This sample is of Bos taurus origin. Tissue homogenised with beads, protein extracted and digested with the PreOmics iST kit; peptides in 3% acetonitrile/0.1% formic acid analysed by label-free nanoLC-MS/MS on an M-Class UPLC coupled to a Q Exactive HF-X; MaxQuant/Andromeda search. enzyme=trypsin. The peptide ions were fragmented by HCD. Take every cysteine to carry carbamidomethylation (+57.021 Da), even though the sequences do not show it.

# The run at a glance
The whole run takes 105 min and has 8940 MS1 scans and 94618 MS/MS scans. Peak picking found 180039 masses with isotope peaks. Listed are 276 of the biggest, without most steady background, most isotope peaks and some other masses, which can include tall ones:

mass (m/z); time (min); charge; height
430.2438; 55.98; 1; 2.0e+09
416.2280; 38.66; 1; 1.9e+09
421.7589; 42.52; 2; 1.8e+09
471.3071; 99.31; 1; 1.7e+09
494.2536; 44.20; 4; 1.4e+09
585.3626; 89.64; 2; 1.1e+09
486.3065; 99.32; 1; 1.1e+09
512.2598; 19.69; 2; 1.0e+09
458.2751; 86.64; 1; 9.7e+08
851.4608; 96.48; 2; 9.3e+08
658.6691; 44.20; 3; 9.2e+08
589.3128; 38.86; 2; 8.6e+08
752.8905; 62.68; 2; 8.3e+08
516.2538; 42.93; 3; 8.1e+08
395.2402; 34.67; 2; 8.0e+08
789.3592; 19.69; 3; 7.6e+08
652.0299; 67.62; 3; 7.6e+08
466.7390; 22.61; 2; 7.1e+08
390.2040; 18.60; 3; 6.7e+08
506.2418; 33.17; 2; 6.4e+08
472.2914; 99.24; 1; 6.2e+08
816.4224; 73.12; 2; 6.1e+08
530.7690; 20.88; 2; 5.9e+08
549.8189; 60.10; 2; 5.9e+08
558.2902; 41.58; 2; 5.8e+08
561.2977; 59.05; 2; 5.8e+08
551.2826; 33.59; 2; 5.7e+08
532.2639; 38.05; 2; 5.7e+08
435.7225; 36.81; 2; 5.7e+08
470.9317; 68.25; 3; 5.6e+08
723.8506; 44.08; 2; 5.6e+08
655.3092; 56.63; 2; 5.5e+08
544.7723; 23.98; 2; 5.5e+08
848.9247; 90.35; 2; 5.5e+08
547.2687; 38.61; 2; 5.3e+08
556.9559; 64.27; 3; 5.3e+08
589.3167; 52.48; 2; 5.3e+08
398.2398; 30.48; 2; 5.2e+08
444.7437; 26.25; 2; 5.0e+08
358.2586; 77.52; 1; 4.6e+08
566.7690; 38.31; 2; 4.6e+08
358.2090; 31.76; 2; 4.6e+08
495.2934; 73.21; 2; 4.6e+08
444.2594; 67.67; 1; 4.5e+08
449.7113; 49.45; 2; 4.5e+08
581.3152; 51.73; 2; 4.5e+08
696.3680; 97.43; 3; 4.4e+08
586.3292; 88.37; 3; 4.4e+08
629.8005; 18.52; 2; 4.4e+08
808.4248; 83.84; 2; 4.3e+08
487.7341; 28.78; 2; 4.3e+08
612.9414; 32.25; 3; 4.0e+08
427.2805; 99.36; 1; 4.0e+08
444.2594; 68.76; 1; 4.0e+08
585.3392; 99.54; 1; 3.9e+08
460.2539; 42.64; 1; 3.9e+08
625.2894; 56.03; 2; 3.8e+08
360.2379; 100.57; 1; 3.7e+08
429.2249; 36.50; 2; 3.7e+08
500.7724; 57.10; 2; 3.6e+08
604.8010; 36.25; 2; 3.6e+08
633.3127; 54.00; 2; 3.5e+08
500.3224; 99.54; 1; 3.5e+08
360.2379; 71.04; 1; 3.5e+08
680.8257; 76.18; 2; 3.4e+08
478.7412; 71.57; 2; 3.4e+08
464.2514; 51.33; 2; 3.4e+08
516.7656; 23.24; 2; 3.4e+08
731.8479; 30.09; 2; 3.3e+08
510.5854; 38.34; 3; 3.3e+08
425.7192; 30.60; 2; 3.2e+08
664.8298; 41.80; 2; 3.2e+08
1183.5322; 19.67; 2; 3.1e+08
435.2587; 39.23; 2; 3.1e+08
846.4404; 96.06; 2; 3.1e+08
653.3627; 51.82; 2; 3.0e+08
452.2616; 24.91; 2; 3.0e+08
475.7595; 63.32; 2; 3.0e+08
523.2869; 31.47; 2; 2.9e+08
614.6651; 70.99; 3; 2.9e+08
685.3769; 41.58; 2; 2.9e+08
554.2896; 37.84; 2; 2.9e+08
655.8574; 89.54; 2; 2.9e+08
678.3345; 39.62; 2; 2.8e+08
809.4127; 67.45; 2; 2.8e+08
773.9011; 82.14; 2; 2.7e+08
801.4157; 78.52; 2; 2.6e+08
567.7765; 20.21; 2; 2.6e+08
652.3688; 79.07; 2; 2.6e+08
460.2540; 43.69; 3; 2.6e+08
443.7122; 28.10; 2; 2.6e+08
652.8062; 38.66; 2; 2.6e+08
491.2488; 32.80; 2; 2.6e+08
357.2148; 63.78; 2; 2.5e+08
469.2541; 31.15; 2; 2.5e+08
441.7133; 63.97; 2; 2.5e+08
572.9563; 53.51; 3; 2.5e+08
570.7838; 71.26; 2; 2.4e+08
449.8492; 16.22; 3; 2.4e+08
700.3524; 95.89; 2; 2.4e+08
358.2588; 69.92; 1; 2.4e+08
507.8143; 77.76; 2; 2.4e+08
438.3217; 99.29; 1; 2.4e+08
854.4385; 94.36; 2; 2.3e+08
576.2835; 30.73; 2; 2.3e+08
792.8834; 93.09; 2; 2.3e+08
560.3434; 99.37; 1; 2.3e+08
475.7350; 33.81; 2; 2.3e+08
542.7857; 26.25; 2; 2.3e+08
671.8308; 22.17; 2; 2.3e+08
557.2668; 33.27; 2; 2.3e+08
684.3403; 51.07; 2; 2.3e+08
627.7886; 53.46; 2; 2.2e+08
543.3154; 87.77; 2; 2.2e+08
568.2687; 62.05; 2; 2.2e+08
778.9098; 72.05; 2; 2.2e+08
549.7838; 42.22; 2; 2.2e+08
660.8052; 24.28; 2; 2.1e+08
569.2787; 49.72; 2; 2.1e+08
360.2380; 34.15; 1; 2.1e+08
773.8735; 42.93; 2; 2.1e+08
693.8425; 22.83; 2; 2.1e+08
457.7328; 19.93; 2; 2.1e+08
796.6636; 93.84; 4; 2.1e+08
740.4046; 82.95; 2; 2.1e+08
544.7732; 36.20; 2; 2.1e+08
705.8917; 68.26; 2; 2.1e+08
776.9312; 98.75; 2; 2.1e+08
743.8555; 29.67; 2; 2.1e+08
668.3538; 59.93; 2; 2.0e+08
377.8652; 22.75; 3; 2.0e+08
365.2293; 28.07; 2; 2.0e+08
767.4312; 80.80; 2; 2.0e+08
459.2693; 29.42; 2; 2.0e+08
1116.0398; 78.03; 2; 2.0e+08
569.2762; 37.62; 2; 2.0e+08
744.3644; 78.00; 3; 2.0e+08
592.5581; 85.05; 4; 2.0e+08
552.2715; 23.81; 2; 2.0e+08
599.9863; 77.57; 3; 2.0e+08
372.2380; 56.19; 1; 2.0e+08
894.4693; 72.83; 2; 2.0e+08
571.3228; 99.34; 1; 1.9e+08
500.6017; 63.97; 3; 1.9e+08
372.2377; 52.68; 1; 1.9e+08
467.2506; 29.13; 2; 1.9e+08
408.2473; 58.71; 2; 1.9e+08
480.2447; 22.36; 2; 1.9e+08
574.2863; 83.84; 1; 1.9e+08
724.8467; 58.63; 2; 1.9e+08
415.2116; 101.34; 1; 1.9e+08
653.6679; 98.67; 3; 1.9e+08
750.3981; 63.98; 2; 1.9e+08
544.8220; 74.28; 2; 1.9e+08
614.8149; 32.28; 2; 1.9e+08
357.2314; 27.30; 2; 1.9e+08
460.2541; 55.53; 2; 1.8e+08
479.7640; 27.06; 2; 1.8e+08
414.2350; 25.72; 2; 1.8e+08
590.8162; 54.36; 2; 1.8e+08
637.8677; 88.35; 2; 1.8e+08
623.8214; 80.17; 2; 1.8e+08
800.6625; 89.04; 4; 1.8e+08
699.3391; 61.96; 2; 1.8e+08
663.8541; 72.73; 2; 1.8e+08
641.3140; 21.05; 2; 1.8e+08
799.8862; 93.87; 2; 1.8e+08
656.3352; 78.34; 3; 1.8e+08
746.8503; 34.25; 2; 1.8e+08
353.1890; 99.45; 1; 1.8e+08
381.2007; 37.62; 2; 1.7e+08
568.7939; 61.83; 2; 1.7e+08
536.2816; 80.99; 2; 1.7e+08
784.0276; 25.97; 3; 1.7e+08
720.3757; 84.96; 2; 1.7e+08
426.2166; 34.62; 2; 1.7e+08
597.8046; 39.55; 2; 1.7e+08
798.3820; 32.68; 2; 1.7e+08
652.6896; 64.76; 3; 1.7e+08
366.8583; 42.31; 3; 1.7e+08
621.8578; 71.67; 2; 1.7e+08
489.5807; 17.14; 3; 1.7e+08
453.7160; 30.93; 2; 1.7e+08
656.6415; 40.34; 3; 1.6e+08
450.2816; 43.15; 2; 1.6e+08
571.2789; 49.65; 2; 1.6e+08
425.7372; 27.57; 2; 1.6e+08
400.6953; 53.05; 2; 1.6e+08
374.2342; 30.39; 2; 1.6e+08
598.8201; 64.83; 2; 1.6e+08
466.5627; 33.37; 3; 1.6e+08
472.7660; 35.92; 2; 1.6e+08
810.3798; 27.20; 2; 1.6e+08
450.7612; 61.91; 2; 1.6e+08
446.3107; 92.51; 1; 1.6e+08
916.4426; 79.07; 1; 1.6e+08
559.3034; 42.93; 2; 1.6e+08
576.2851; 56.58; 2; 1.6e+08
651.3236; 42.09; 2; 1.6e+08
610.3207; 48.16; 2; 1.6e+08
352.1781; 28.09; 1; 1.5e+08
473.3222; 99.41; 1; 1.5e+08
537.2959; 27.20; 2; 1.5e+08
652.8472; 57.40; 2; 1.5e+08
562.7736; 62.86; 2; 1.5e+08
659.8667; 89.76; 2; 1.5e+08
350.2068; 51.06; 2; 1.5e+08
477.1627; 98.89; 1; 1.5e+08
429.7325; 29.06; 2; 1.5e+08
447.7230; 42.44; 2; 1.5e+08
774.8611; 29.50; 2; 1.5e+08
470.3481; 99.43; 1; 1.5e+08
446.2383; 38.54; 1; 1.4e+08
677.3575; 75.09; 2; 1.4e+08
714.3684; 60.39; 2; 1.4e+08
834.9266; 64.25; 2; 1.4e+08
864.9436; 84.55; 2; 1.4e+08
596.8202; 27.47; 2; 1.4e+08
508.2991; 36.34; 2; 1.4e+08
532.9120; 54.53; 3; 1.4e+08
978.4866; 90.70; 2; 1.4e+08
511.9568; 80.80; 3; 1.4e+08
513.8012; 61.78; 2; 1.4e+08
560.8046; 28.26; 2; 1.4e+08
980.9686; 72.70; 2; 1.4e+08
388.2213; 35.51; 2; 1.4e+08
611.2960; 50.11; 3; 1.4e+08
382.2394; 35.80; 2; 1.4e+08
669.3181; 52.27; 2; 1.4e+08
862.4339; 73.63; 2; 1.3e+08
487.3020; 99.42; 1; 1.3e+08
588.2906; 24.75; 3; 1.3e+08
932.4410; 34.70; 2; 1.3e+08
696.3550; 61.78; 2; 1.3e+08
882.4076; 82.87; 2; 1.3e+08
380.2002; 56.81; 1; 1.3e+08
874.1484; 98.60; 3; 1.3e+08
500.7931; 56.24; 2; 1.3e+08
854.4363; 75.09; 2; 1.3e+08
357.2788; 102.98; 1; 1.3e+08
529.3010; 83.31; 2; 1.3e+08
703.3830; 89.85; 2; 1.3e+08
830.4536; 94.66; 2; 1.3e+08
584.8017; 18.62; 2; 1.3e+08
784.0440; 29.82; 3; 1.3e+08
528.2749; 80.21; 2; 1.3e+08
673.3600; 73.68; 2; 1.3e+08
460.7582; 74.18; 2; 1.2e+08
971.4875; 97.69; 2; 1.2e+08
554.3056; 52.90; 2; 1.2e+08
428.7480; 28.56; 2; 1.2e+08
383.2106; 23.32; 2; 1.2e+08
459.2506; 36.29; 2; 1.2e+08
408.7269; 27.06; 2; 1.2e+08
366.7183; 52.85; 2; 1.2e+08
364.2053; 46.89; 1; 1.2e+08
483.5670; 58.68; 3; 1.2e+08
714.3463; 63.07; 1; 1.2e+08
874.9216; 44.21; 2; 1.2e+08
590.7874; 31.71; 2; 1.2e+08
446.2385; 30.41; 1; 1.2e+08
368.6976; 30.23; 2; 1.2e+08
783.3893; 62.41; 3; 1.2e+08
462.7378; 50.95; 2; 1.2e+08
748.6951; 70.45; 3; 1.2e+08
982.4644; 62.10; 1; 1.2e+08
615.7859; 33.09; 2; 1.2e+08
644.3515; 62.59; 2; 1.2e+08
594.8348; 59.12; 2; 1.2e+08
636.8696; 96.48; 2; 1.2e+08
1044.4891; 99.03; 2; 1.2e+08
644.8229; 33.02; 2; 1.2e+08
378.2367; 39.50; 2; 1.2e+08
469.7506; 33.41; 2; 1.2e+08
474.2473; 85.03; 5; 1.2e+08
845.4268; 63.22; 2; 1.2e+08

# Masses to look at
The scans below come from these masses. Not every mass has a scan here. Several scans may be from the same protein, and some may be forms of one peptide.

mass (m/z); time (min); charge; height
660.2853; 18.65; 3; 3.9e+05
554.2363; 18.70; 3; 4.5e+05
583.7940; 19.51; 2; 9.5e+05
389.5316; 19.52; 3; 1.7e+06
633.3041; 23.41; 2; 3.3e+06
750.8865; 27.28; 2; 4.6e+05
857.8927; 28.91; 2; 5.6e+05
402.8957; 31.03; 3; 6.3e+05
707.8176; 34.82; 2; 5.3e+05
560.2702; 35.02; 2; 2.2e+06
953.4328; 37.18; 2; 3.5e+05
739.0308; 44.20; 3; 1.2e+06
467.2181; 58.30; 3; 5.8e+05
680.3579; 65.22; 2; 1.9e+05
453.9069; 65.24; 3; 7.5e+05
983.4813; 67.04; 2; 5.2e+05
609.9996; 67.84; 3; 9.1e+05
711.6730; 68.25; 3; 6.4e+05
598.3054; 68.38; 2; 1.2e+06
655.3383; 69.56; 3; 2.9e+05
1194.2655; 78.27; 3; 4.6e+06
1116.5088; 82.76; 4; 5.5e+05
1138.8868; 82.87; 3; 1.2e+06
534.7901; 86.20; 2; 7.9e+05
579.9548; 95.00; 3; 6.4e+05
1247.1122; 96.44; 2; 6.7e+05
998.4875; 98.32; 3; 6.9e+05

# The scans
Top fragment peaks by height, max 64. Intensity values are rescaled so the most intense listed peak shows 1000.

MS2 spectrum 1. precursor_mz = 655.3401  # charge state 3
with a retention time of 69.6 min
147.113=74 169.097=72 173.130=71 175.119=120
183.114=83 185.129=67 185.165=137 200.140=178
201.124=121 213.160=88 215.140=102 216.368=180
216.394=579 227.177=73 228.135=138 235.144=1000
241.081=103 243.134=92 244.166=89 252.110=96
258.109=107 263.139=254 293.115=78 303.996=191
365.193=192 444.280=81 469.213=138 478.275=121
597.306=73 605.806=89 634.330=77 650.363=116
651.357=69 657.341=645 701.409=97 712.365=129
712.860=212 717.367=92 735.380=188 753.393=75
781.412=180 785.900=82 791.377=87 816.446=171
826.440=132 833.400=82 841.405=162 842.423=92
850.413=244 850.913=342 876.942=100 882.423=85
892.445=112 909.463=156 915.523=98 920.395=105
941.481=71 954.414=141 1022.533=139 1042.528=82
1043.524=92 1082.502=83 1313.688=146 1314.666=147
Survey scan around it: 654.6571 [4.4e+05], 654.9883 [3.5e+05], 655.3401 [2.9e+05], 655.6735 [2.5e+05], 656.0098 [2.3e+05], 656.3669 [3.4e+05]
Suggested sequence: NHLISSTPATDYFLQQK with an M+1 precursor
Est. probability: 99%
Lower-ranked matches: none close
Protein: Oxysterol-binding protein (OSBPL8, A0A3Q1LU41)
Matched peaks: y1 147.11, y6 826.44, y7 941.48, y8 1042.53, y10^2 605.81, b2 252.11, b3 365.19, b4 478.28, b7 753.39, b10 1022.53, y10-NH3^2 597.31, b6-H2O 634.33, b7-H2O 735.38, b8-NH3 833.40, y8+i 1043.52

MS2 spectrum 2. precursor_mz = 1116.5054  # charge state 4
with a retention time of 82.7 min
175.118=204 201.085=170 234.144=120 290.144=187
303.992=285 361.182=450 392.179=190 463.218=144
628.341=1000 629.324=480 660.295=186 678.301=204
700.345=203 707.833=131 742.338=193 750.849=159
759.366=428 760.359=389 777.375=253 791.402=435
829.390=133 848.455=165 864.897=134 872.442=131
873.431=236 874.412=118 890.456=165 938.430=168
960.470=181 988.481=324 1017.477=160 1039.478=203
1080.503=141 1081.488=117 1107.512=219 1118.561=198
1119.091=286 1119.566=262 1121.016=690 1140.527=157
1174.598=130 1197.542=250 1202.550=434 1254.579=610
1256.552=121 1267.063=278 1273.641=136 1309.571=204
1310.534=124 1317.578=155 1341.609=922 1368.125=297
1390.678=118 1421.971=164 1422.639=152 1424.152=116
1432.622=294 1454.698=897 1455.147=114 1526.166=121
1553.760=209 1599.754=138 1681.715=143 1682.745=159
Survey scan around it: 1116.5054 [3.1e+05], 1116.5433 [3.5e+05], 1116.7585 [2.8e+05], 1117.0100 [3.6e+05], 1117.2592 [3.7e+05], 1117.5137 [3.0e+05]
Suggested sequence: AEPSPSREPELGYSVETTEYPEAYVSEGVYESTEAPGHYR
Est. probability: 90%
Lower-ranked matches: none close
Protein: Src substrate cortactin (CTTN, Q1RMR3)
Matched peaks: y1 175.12, y5 629.32, y6 700.35, y7 829.39, y9 1017.48, y11 1309.57, y15 1681.72, y20^2 1121.02, y21^2 1202.55, y22^2 1267.06, y23^2 1317.58, y24^2 1368.13, y25^2 1432.62, b2 201.09, b10 1080.50, b14^2 750.85, b15 1599.75, b16^2 864.90, b14-NH3^2 742.34, int VYE 392.18, int ELGY 463.22

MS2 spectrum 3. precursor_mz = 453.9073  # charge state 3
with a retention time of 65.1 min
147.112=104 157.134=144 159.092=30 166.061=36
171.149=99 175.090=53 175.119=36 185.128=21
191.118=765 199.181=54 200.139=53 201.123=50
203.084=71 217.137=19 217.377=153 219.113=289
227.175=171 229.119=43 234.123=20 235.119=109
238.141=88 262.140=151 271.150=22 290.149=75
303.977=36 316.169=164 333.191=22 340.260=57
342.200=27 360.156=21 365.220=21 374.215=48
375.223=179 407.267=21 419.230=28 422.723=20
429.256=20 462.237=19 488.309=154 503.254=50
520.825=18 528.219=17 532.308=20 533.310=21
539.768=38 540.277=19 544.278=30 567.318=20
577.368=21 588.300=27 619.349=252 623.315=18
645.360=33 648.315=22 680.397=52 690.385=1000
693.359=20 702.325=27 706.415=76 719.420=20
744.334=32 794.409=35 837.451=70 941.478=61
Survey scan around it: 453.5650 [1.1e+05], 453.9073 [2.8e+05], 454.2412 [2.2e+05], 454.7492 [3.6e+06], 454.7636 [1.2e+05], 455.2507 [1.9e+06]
Suggested sequence: AIPHFTAAADAFK
Est. probability: 90%
Lower-ranked matches: none close
Protein: Protein disulfide-isomerase A5 (PDIA5, Q2KIL5)
Matched peaks: y1 147.11, y3 365.22, y7 693.36, y8 794.41, y9 941.48, y10^2 539.77, y11^2 588.30, b2 185.13, y4-H2O 462.24, a2 157.13
Looks chimeric with: AFAMIIDK (2+, m/z 454.75): b2 219.11, y2 262.14, b3 290.15, y3 375.22, y4 488.31, y5 619.35, y6 690.39

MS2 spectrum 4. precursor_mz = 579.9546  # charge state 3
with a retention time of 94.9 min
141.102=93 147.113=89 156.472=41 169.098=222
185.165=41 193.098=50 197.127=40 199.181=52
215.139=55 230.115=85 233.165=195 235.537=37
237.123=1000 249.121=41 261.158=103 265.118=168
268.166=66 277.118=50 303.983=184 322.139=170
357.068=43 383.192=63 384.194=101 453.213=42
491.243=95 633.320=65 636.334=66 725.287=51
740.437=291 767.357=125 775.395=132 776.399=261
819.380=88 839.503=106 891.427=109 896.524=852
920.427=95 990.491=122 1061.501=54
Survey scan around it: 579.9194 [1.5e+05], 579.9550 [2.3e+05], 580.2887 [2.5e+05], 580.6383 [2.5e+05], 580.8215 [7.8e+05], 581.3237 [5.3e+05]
Suggested sequence: LFELDSLTGEWHYK
Est. probability: 85%
Lower-ranked matches: none of these [15%]
Protein: Oxysterol-binding protein (OSBPL8, A0A3Q1LU41)
Matched peaks: y1 147.11, y4 633.32, y6 819.38, y7 920.43, b2 261.16, a2 233.17
Looks chimeric with: TYGVSFFLVK (2+, m/z 580.82): b2 265.12, b3 322.14, y6 740.44, y7 839.50, y8 896.52

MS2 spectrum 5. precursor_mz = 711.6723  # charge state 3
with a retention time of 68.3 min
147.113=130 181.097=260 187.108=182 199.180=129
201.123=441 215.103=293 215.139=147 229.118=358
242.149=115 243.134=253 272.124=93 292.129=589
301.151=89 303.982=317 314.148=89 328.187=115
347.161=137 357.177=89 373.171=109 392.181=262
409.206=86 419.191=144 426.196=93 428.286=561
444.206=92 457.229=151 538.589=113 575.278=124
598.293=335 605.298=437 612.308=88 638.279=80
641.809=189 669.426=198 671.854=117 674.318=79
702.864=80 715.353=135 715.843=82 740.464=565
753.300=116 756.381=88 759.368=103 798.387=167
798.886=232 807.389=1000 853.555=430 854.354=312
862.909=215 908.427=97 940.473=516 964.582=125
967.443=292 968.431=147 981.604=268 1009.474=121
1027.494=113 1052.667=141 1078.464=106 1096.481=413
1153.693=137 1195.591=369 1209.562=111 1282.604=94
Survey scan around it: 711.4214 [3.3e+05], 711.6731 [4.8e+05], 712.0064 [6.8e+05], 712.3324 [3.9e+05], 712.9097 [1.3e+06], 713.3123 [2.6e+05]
Suggested sequence: DLYQPSFSPASPHTPGFER
Est. probability: 99%
Lower-ranked matches: none close
Protein: Oxysterol-binding protein (OSBPL8, A0A3Q1LU41)
Matched peaks: y5 605.30, y8 940.47, y9 1027.49, y11 1195.59, y11^2 598.29, y12 1282.60, y12^2 641.81, y13^2 715.35, y15^2 807.39, y18^2 1009.47, b2 229.12, b3 392.18, y15-H2O^2 798.39, y15-NH3^2 798.89, y16-NH3^2 862.91, a2 201.12, int PSFS 419.19

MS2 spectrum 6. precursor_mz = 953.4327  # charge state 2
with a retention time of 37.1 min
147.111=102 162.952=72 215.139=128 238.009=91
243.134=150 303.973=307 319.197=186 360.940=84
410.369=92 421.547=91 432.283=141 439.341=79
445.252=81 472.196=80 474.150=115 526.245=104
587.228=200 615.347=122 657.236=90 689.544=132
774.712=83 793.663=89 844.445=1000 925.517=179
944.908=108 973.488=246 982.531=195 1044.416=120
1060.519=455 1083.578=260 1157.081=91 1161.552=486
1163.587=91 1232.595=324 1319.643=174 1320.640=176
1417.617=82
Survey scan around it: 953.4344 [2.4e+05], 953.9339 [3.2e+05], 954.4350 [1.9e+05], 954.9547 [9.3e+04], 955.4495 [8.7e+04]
Suggested sequence: LEDNDSATSEPDAEITAK
Est. probability: 99%
Lower-ranked matches: none close
Protein: Centrosomal protein of 41 kDa (CEP41, F1MUG2)
Matched peaks: y1 147.11, y3 319.20, y4 432.28, y8 844.45, y9 973.49, y10 1060.52, y11 1161.55, y12 1232.60, y13 1319.64, b2 243.13, b4 472.20, b5 587.23, y6-NH3 615.35, y14-NH3 1417.62, b6-NH3 657.24, b10-H2O 1044.42, a2 215.14, parent-NH3^2 944.91, y13+i 1320.64

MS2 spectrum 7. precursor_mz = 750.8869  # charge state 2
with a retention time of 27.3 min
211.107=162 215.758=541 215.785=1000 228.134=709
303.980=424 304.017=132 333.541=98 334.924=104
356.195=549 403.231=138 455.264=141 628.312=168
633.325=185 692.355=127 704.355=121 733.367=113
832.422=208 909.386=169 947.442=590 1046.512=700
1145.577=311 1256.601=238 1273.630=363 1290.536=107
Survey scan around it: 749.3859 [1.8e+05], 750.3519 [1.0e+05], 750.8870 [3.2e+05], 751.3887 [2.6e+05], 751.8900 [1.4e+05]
Suggested sequence: VQQVVDQATEAGQK
Est. probability: 99%
Lower-ranked matches: none close
Protein: Adiposis regulatory factor (ADIRF, Q2NKR5)
Matched peaks: y4 403.23, y6 633.33, y7 704.36, y8 832.42, y9 947.44, y10 1046.51, y11 1145.58, y12 1273.63, b2 228.13, b3 356.20, b4 455.26, y12-NH3 1256.60, y12-H2O^2 628.31, y13-H2O^2 692.36, b2-NH3 211.11

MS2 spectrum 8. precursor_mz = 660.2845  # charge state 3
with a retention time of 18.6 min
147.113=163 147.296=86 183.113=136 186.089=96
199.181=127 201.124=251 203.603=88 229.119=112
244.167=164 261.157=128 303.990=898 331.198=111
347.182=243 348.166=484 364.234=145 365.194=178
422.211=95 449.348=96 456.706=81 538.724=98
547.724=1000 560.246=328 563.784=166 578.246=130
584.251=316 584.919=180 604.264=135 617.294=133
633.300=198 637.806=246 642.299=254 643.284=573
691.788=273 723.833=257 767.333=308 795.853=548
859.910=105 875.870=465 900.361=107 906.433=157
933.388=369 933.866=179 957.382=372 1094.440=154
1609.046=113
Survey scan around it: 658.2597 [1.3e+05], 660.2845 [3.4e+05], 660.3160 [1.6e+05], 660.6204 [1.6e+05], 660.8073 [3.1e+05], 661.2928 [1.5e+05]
Suggested sequence: LDCGSGDASRPGSDSADSPK
Est. probability: 90%
Lower-ranked matches: none close
Protein: Rho guanine nucleotide exchange factor 12 (ARHGEF12, A0A3Q1MN47)
Matched peaks: y1 147.11, y2 244.17, y3 331.20, y13^2 637.81, y15^2 723.83, y16^2 767.33, y17^2 795.85, y18^2 875.87, y18^3 584.25, y19^2 933.39, b2 229.12, b12-H2O^2 578.25, a2 201.12

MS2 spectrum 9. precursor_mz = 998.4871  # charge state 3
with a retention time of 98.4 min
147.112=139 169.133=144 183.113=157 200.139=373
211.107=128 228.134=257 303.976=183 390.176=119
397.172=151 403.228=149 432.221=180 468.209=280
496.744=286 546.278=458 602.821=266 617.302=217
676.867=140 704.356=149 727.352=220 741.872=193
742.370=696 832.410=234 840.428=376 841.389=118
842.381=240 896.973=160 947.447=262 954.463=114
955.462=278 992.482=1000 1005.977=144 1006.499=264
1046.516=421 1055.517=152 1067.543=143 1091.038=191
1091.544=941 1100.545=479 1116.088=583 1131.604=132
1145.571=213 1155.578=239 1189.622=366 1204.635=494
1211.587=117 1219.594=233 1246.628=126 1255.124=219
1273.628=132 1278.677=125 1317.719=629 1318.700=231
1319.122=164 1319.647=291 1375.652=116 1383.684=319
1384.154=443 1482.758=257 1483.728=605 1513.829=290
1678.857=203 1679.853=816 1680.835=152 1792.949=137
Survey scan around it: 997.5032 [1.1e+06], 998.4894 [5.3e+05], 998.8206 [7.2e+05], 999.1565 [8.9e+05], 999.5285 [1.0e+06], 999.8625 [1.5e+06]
Suggested sequence: none found

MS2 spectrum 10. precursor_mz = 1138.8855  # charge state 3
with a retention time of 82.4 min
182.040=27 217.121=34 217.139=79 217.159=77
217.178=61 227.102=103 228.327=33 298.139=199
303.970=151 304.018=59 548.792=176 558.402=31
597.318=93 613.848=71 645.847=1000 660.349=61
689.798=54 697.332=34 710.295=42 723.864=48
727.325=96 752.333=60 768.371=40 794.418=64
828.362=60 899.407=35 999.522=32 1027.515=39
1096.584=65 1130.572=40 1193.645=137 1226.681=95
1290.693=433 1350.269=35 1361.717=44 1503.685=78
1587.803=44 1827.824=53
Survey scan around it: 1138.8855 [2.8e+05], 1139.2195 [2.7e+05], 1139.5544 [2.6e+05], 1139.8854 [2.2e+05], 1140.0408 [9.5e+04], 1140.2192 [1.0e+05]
Suggested sequence: SAENPEVTAQQEVDTDLPEAPPPPLEPAVM[+15.9949]AR
Est. probability: 90%
Lower-ranked matches: none close
Protein: Cell cycle and apoptosis regulator 2 (CCAR2, A0AAA9T525)
Matched peaks: y6 660.35, y9 999.52, y10 1096.58, y10^2 548.79, y11 1193.65, y11^2 597.32, y12 1290.69, y12^2 645.85, y13 1361.72, y15 1587.80, y15^2 794.42, y21^2 1130.57, b7 727.33, b8 828.36, b9 899.41, b17 1827.82, y12-CH4SO 1226.68, y12-CH4SO^2 613.85, b7-NH3 710.30, int PE 227.10, int PEA 298.14

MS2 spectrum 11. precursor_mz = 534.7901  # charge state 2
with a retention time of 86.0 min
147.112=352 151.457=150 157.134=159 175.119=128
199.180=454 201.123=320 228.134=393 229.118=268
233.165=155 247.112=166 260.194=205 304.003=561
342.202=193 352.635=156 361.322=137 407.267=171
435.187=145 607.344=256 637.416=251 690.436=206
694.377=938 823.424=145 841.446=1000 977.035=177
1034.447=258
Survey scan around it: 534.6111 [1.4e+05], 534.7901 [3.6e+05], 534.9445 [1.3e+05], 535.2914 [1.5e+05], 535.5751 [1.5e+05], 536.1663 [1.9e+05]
Suggested sequence: GGIFSAEFLK
Est. probability: 99%
Lower-ranked matches: none close
Protein: BCL2/adenovirus E1B 19 kDa protein-interacting protein 3-like (BNIP3L, Q3T013) (or a close relative)
Matched peaks: y1 147.11, y2 260.19, y3 407.27, y5 607.34, y6 694.38, y7 841.45, b3 228.13, y7-H2O 823.42, int FSAE 435.19

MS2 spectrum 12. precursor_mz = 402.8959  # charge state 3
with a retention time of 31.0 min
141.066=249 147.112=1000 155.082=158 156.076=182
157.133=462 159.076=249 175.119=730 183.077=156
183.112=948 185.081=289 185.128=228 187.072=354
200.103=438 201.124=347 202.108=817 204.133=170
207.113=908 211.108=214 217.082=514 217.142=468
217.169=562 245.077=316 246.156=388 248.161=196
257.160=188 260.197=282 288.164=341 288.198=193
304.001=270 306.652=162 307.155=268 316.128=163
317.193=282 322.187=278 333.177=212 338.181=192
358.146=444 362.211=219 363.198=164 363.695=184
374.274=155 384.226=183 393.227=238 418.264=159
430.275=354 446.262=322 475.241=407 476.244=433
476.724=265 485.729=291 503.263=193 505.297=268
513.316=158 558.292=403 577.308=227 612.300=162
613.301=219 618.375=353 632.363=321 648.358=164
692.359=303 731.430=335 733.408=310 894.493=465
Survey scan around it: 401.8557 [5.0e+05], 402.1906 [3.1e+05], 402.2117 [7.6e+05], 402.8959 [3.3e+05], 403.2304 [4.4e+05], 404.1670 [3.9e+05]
Suggested sequence: IAQYVEEVKK
Est. probability: 99%
Lower-ranked matches: none close
Protein: Syntaxin 2 (STX2, F1MNQ8)
Matched peaks: y1 147.11, y3 374.27, y5 632.36, y6 731.43, y7 894.49, b2 185.13, b4 476.24, y8-NH3^2 503.26, b5-NH3 558.29, a2 157.13

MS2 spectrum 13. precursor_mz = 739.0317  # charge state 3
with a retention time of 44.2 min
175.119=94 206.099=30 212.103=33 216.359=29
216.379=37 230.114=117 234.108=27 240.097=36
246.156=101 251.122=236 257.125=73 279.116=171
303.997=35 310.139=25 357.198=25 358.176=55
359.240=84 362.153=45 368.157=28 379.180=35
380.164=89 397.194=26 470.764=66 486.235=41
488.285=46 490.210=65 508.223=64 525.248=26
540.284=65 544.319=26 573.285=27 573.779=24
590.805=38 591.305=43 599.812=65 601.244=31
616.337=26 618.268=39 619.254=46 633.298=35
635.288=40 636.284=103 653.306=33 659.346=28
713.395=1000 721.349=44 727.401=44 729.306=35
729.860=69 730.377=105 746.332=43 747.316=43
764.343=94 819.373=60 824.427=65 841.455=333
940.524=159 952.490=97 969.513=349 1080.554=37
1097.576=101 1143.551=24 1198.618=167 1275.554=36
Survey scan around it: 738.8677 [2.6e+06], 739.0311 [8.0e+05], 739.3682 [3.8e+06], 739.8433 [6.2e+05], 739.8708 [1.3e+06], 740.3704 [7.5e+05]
Suggested sequence: HAGPGQSPSPETEPLADQQLR
Est. probability: 90%
Lower-ranked matches: none close
Protein: Adhesion G protein-coupled receptor A2 (ADGRA2, F1MYY2)
Matched peaks: y1 175.12, y4 544.32, y5 659.35, y6 730.38, y8 940.52, y8^2 470.76, b7 635.29, b9 819.37, b13 1275.55, b7-NH3 618.27
Looks chimeric with: MFTQQQPQELAR (2+, m/z 738.87): y2 246.16, b2 279.12, y3 359.24, b3 380.16, y4 488.29, b4 508.22, y5 616.34, b5 636.28, y6 713.40, b6 764.34, y7 841.46, y8 969.51, y10 1198.62

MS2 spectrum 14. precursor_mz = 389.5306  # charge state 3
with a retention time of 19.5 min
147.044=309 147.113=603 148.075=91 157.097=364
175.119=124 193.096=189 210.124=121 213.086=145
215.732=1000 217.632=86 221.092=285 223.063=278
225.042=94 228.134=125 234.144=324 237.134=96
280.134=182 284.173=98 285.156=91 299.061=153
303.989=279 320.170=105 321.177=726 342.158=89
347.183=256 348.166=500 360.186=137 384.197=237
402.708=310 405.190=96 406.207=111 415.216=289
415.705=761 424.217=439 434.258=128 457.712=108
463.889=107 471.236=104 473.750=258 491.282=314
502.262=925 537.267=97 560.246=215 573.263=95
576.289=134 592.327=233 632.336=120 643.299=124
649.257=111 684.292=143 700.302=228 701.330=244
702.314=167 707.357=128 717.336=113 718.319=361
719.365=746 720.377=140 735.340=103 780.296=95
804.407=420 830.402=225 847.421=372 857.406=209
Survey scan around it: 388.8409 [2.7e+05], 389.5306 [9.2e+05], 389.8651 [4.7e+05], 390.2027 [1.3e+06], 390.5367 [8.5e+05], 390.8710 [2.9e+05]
Suggested sequence: YGVQSDRVDK
Est. probability: 99%
Lower-ranked matches: none close
Protein: Src substrate cortactin (CTTN, Q1RMR3)
Matched peaks: y1 147.11, y5 632.34, y6 719.37, y6^2 360.19, y7 847.42, y7^2 424.22, y8^2 473.75, y9^2 502.26, b2 221.09, y7-NH3 830.40, y7-H2O^2 415.22, y7-NH3^2 415.71, a2 193.10, int GVQ 285.16

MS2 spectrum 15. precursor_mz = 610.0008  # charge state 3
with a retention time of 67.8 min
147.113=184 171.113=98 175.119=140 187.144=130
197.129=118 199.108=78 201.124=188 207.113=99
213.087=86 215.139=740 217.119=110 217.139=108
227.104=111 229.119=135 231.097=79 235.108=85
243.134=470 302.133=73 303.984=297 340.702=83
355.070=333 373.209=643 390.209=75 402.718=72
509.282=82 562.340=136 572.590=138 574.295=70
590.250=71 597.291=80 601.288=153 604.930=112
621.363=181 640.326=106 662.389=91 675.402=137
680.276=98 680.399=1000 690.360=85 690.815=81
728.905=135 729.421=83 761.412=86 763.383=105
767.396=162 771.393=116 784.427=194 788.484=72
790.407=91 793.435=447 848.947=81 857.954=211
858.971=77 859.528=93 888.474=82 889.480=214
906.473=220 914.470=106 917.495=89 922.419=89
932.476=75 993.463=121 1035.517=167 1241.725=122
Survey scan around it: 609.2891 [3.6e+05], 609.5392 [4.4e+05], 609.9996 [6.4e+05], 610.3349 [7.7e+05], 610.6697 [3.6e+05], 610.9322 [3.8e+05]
Suggested sequence: LEESQPTHLIPPLPEK
Est. probability: 99%
Lower-ranked matches: none close
Protein: Sorting nexin-30 (SNX30, A0AAA9SEU1)
Matched peaks: y1 147.11, y3 373.21, y6 680.40, y6^2 340.70, y11 1241.73, y11^2 621.36, y13^2 728.91, y14^2 793.44, y15^2 857.95, b2 243.13, b8 922.42, b9 1035.52, y6-H2O 662.39, y14-H2O^2 784.43, y15-H2O^2 848.95, a2 215.14, int PT-CO 171.11, int PT 199.11, int PE 227.10

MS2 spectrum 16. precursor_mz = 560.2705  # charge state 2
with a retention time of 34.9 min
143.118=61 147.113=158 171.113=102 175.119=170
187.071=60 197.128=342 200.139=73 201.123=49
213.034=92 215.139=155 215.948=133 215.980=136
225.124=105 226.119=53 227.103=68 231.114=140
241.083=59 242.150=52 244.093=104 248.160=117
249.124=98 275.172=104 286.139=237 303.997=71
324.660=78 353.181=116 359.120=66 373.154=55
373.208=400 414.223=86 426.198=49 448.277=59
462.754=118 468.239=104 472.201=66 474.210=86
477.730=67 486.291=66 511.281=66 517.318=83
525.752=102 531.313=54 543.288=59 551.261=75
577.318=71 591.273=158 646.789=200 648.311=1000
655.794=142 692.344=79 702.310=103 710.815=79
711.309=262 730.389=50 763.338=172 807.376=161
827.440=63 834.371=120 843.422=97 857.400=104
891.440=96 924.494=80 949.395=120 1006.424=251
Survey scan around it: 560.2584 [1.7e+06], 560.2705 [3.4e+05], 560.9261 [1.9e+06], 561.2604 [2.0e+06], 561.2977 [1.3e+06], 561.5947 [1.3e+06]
Suggested sequence: EFNENIPEK
Est. probability: 90%
Lower-ranked matches: none close
Protein: 17S U2 SnRNP complex component HTATSF1 (HTATSF1, A0A3Q1ML81)
Matched peaks: y1 147.11, y3 373.21, y4 486.29, y7 843.42, b3-H2O 373.15, a2 249.12, parent-H2O^2 551.26
Looks chimeric with: LGDADPNFDR (2+, m/z 560.26): b2 171.11, y1 175.12, b3 286.14, b5 472.20, y5 648.31, y6 763.34, y7 834.37, y8 949.40, y9 1006.42

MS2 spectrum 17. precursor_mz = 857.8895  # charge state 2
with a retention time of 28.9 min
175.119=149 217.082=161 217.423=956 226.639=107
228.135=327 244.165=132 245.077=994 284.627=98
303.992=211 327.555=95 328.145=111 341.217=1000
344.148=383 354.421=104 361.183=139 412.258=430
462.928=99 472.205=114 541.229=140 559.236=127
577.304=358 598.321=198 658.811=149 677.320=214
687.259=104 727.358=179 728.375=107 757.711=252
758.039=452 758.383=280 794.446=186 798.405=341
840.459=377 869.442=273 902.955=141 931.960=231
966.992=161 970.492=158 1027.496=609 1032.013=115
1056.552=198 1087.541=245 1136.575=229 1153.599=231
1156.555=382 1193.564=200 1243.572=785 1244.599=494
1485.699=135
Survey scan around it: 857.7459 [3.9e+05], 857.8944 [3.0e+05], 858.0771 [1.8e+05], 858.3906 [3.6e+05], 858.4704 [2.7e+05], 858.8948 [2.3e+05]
Suggested sequence: DEVQSEGTAAEADAPPK
Est. probability: 99%
Lower-ranked matches: none close
Protein: Cell cycle and apoptosis regulator 2 (CCAR2, A0AAA9T525)
Matched peaks: y2 244.17, y3 341.22, y4 412.26, y6 598.32, y7 727.36, y8 798.41, y9 869.44, y10 970.49, y11 1027.50, y12 1156.56, y13 1243.57, b2 245.08, b3 344.15, b4 472.21, b5 559.24, y14-H2O^2 677.32, b5-H2O 541.23, a2 217.08, int VQ 228.14

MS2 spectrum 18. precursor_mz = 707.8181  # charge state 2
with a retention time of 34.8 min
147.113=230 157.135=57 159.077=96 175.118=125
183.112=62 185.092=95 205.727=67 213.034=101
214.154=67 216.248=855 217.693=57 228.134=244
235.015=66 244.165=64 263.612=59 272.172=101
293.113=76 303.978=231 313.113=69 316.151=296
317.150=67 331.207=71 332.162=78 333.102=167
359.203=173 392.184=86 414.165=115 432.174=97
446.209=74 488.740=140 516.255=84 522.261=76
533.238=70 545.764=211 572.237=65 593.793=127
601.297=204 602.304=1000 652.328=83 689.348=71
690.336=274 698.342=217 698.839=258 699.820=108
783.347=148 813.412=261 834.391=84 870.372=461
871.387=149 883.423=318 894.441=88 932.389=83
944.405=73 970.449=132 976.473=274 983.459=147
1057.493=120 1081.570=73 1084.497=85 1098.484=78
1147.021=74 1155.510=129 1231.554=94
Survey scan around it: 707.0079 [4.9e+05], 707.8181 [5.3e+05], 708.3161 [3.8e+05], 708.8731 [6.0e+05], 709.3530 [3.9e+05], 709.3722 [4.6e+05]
Suggested sequence: TGTGDISTCYSPR
Est. probability: 99%
Lower-ranked matches: none close
Protein: Rho guanine nucleotide exchange factor 12 (ARHGEF12, A0A3Q1MN47)
Matched peaks: y1 175.12, y2 272.17, y3 359.20, y4 522.26, y6 783.35, y6^2 392.18, y7 870.37, y8 983.46, y9 1098.48, y10 1155.51, b2 159.08, b4 317.15, b5 432.17, b5-H2O 414.17

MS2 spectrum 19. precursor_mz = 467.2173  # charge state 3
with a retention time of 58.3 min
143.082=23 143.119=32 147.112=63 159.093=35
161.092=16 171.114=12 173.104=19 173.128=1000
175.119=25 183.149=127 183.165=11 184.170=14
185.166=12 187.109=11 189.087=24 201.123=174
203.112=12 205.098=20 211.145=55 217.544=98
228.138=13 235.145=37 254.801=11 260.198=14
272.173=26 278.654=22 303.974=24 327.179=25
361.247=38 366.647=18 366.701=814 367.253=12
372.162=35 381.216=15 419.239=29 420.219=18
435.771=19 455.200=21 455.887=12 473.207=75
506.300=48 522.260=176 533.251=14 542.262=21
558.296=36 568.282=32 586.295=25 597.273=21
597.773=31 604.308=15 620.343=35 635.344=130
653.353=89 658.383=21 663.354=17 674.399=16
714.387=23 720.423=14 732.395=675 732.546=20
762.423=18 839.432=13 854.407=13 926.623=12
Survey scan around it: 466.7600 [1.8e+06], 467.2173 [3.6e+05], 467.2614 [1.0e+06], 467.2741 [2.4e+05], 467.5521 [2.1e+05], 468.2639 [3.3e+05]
Suggested sequence: STQEDWPHFPR
Est. probability: 90%
Lower-ranked matches: none close
Protein: Rho guanine nucleotide exchange factor 12 (ARHGEF12, A0A3Q1MN47)
Matched peaks: y1 175.12, y2 272.17, y3 419.24, y4^2 278.65, y5 653.35, y5^2 327.18, y6 839.43, y6^2 420.22, y8^2 542.26, b2 189.09, y8-H2O^2 533.25, y9-H2O^2 597.27, y9-NH3^2 597.77, a2 161.09, imm. W 159.09

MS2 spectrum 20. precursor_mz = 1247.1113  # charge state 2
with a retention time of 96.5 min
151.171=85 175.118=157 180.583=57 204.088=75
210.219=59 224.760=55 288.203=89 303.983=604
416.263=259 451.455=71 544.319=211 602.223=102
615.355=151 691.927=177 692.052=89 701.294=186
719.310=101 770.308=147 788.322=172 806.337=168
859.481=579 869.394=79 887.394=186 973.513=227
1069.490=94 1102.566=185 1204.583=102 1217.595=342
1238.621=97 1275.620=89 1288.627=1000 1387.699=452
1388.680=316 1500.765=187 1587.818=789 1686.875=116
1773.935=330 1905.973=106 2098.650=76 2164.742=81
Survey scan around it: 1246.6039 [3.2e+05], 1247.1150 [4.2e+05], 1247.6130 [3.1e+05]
Suggested sequence: no confident match

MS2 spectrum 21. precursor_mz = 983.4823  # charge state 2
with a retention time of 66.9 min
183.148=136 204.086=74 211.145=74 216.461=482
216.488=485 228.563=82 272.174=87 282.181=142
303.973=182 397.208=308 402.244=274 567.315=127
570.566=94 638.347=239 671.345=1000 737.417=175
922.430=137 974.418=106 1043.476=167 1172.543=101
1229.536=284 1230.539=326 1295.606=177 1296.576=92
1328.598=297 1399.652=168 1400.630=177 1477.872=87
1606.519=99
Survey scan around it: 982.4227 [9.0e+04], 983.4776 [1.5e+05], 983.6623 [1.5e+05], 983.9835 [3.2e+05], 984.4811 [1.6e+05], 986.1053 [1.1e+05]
Suggested sequence: PLADGLAVGEGEADPGDGLGR
Est. probability: 90%
Lower-ranked matches: none close
Protein: Rho guanine nucleotide exchange factor 12 (ARHGEF12, A0A3Q1MN47)
Matched peaks: y4 402.24, y7 671.35, y11 1043.48, y13 1229.54, y14 1328.60, y15 1399.65, b2 211.15, b3 282.18, b4 397.21, b6 567.32, b7 638.35, b8 737.42, b14 1295.61, a2 183.15, y13+i 1230.54

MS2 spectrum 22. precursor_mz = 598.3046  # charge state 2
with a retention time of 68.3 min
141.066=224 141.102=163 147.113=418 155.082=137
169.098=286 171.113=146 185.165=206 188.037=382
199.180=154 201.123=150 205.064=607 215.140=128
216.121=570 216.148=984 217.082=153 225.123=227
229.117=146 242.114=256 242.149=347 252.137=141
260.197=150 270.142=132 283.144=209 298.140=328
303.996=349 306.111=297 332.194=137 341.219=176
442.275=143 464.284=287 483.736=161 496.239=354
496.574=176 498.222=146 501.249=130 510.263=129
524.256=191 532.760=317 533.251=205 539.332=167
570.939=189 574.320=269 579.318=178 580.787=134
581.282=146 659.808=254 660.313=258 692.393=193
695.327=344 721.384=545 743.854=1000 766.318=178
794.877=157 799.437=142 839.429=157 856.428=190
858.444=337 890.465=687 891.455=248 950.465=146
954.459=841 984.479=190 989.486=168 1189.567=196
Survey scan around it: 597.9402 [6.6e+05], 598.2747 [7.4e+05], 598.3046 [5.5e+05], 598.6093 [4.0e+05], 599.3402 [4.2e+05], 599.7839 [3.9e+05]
Suggested sequence: LQDM[+15.9949]LDGFIK
Est. probability: 99%
Lower-ranked matches: none close
Protein: Eukaryotic translation initiation factor 5 (EIF5, F1N0F7)
Matched peaks: y1 147.11, y2 260.20, y4 464.28, y5 579.32, y6 692.39, y7 839.43, y8 954.46, b2 242.15, y8-CH4SO 890.47, y9-H2O^2 532.76, y9-NH3^2 533.25, b2-NH3 225.12
Looks chimeric with: GM[+15.9949]TPAEAEMHFLENAK (3+, m/z 597.94): b2 205.06, b3 306.11, y3 332.19, y5 574.32, y6 721.38, y7 858.44, y8 989.49, y10 1189.57

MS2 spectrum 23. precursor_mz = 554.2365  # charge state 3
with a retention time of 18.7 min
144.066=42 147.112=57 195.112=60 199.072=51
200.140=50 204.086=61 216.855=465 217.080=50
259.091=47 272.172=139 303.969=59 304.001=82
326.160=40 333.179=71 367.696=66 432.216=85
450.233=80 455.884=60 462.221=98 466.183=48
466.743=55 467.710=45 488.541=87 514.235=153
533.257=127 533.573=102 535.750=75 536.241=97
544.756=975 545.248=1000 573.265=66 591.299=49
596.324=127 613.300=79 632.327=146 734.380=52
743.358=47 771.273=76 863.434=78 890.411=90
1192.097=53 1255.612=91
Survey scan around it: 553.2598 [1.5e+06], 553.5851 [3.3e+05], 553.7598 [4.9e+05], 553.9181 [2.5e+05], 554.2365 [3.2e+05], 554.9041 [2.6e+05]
Suggested sequence: DHSSQSEEEVAEGEK
Est. probability: 90%
Lower-ranked matches: none close
Protein: BCL2/adenovirus E1B 19 kDa protein-interacting protein 3-like (BNIP3L, Q3T013)
Matched peaks: y1 147.11, y3 333.18, y4 462.22, y5 533.26, y6 632.33, y8 890.41, y7-H2O 743.36

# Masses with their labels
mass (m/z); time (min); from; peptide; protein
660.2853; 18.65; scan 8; LDCGSGDASRPGSDSADSPK; ARHGEF12
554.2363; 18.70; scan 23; DHSSQSEEEVAEGEK; BNIP3L
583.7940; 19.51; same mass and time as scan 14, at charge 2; YGVQSDRVDK; CTTN
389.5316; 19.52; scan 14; YGVQSDRVDK; CTTN
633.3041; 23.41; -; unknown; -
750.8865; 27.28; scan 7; VQQVVDQATEAGQK; ADIRF
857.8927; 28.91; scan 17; DEVQSEGTAAEADAPPK; CCAR2
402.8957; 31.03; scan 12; IAQYVEEVKK; STX2
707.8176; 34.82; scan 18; TGTGDISTCYSPR; ARHGEF12
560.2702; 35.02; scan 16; EFNENIPEK; HTATSF1
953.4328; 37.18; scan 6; LEDNDSATSEPDAEITAK; CEP41
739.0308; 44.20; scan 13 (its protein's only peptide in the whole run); HAGPGQSPSPETEPLADQQLR; ADGRA2 (rests on one peptide)
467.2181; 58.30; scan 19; STQEDWPHFPR; ARHGEF12
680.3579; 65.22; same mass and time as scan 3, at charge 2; AIPHFTAAADAFK; PDIA5
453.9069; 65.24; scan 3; AIPHFTAAADAFK; PDIA5
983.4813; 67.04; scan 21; PLADGLAVGEGEADPGDGLGR; ARHGEF12
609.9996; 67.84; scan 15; LEESQPTHLIPPLPEK; SNX30
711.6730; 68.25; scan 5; DLYQPSFSPASPHTPGFER; OSBPL8
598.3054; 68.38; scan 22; LQDM[+15.9949]LDGFIK; EIF5
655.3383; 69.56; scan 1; NHLISSTPATDYFLQQK with an M+1 precursor; OSBPL8
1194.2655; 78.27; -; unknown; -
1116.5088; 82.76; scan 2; AEPSPSREPELGYSVETTEYPEAYVSEGVYESTEAPGHYR; CTTN
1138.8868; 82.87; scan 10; SAENPEVTAQQEVDTDLPEAPPPPLEPAVM[+15.9949]AR; CCAR2
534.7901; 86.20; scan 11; GGIFSAEFLK; BNIP3L (or a close relative)
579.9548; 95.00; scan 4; LFELDSLTGEWHYK; OSBPL8
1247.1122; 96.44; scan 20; unknown; -
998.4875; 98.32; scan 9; unknown; -

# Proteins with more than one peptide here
- Scans 1, 4 and 5: 3 peptides of Oxysterol-binding protein (OSBPL8, A0A3Q1LU41). These scans cover residues 71-89, 744-757 and 866-882 of its 902 residues.
- Scans 2 and 14: 2 peptides of Src substrate cortactin (CTTN, Q1RMR3). These scans cover residues 162-171 and 429-468 of its 538 residues.
- Scans 8, 18, 19 and 21: 4 peptides of Rho guanine nucleotide exchange factor 12 (ARHGEF12, A0A3Q1MN47). These scans cover residues 271-311, 1273-1283 and 1317-1329 of its 1544 residues.
- Scans 10 and 17: 2 peptides of Cell cycle and apoptosis regulator 2 (CCAR2, A0AAA9T525). These scans cover residues 480-511 and 593-609 of its 946 residues.
- Scans 11 and 23: 2 peptides of BCL2/adenovirus E1B 19 kDa protein-interacting protein 3-like (BNIP3L, Q3T013). These scans cover residues 115-129 and 178-187 of its 219 residues. 1 of the peptides could also come from a close relative.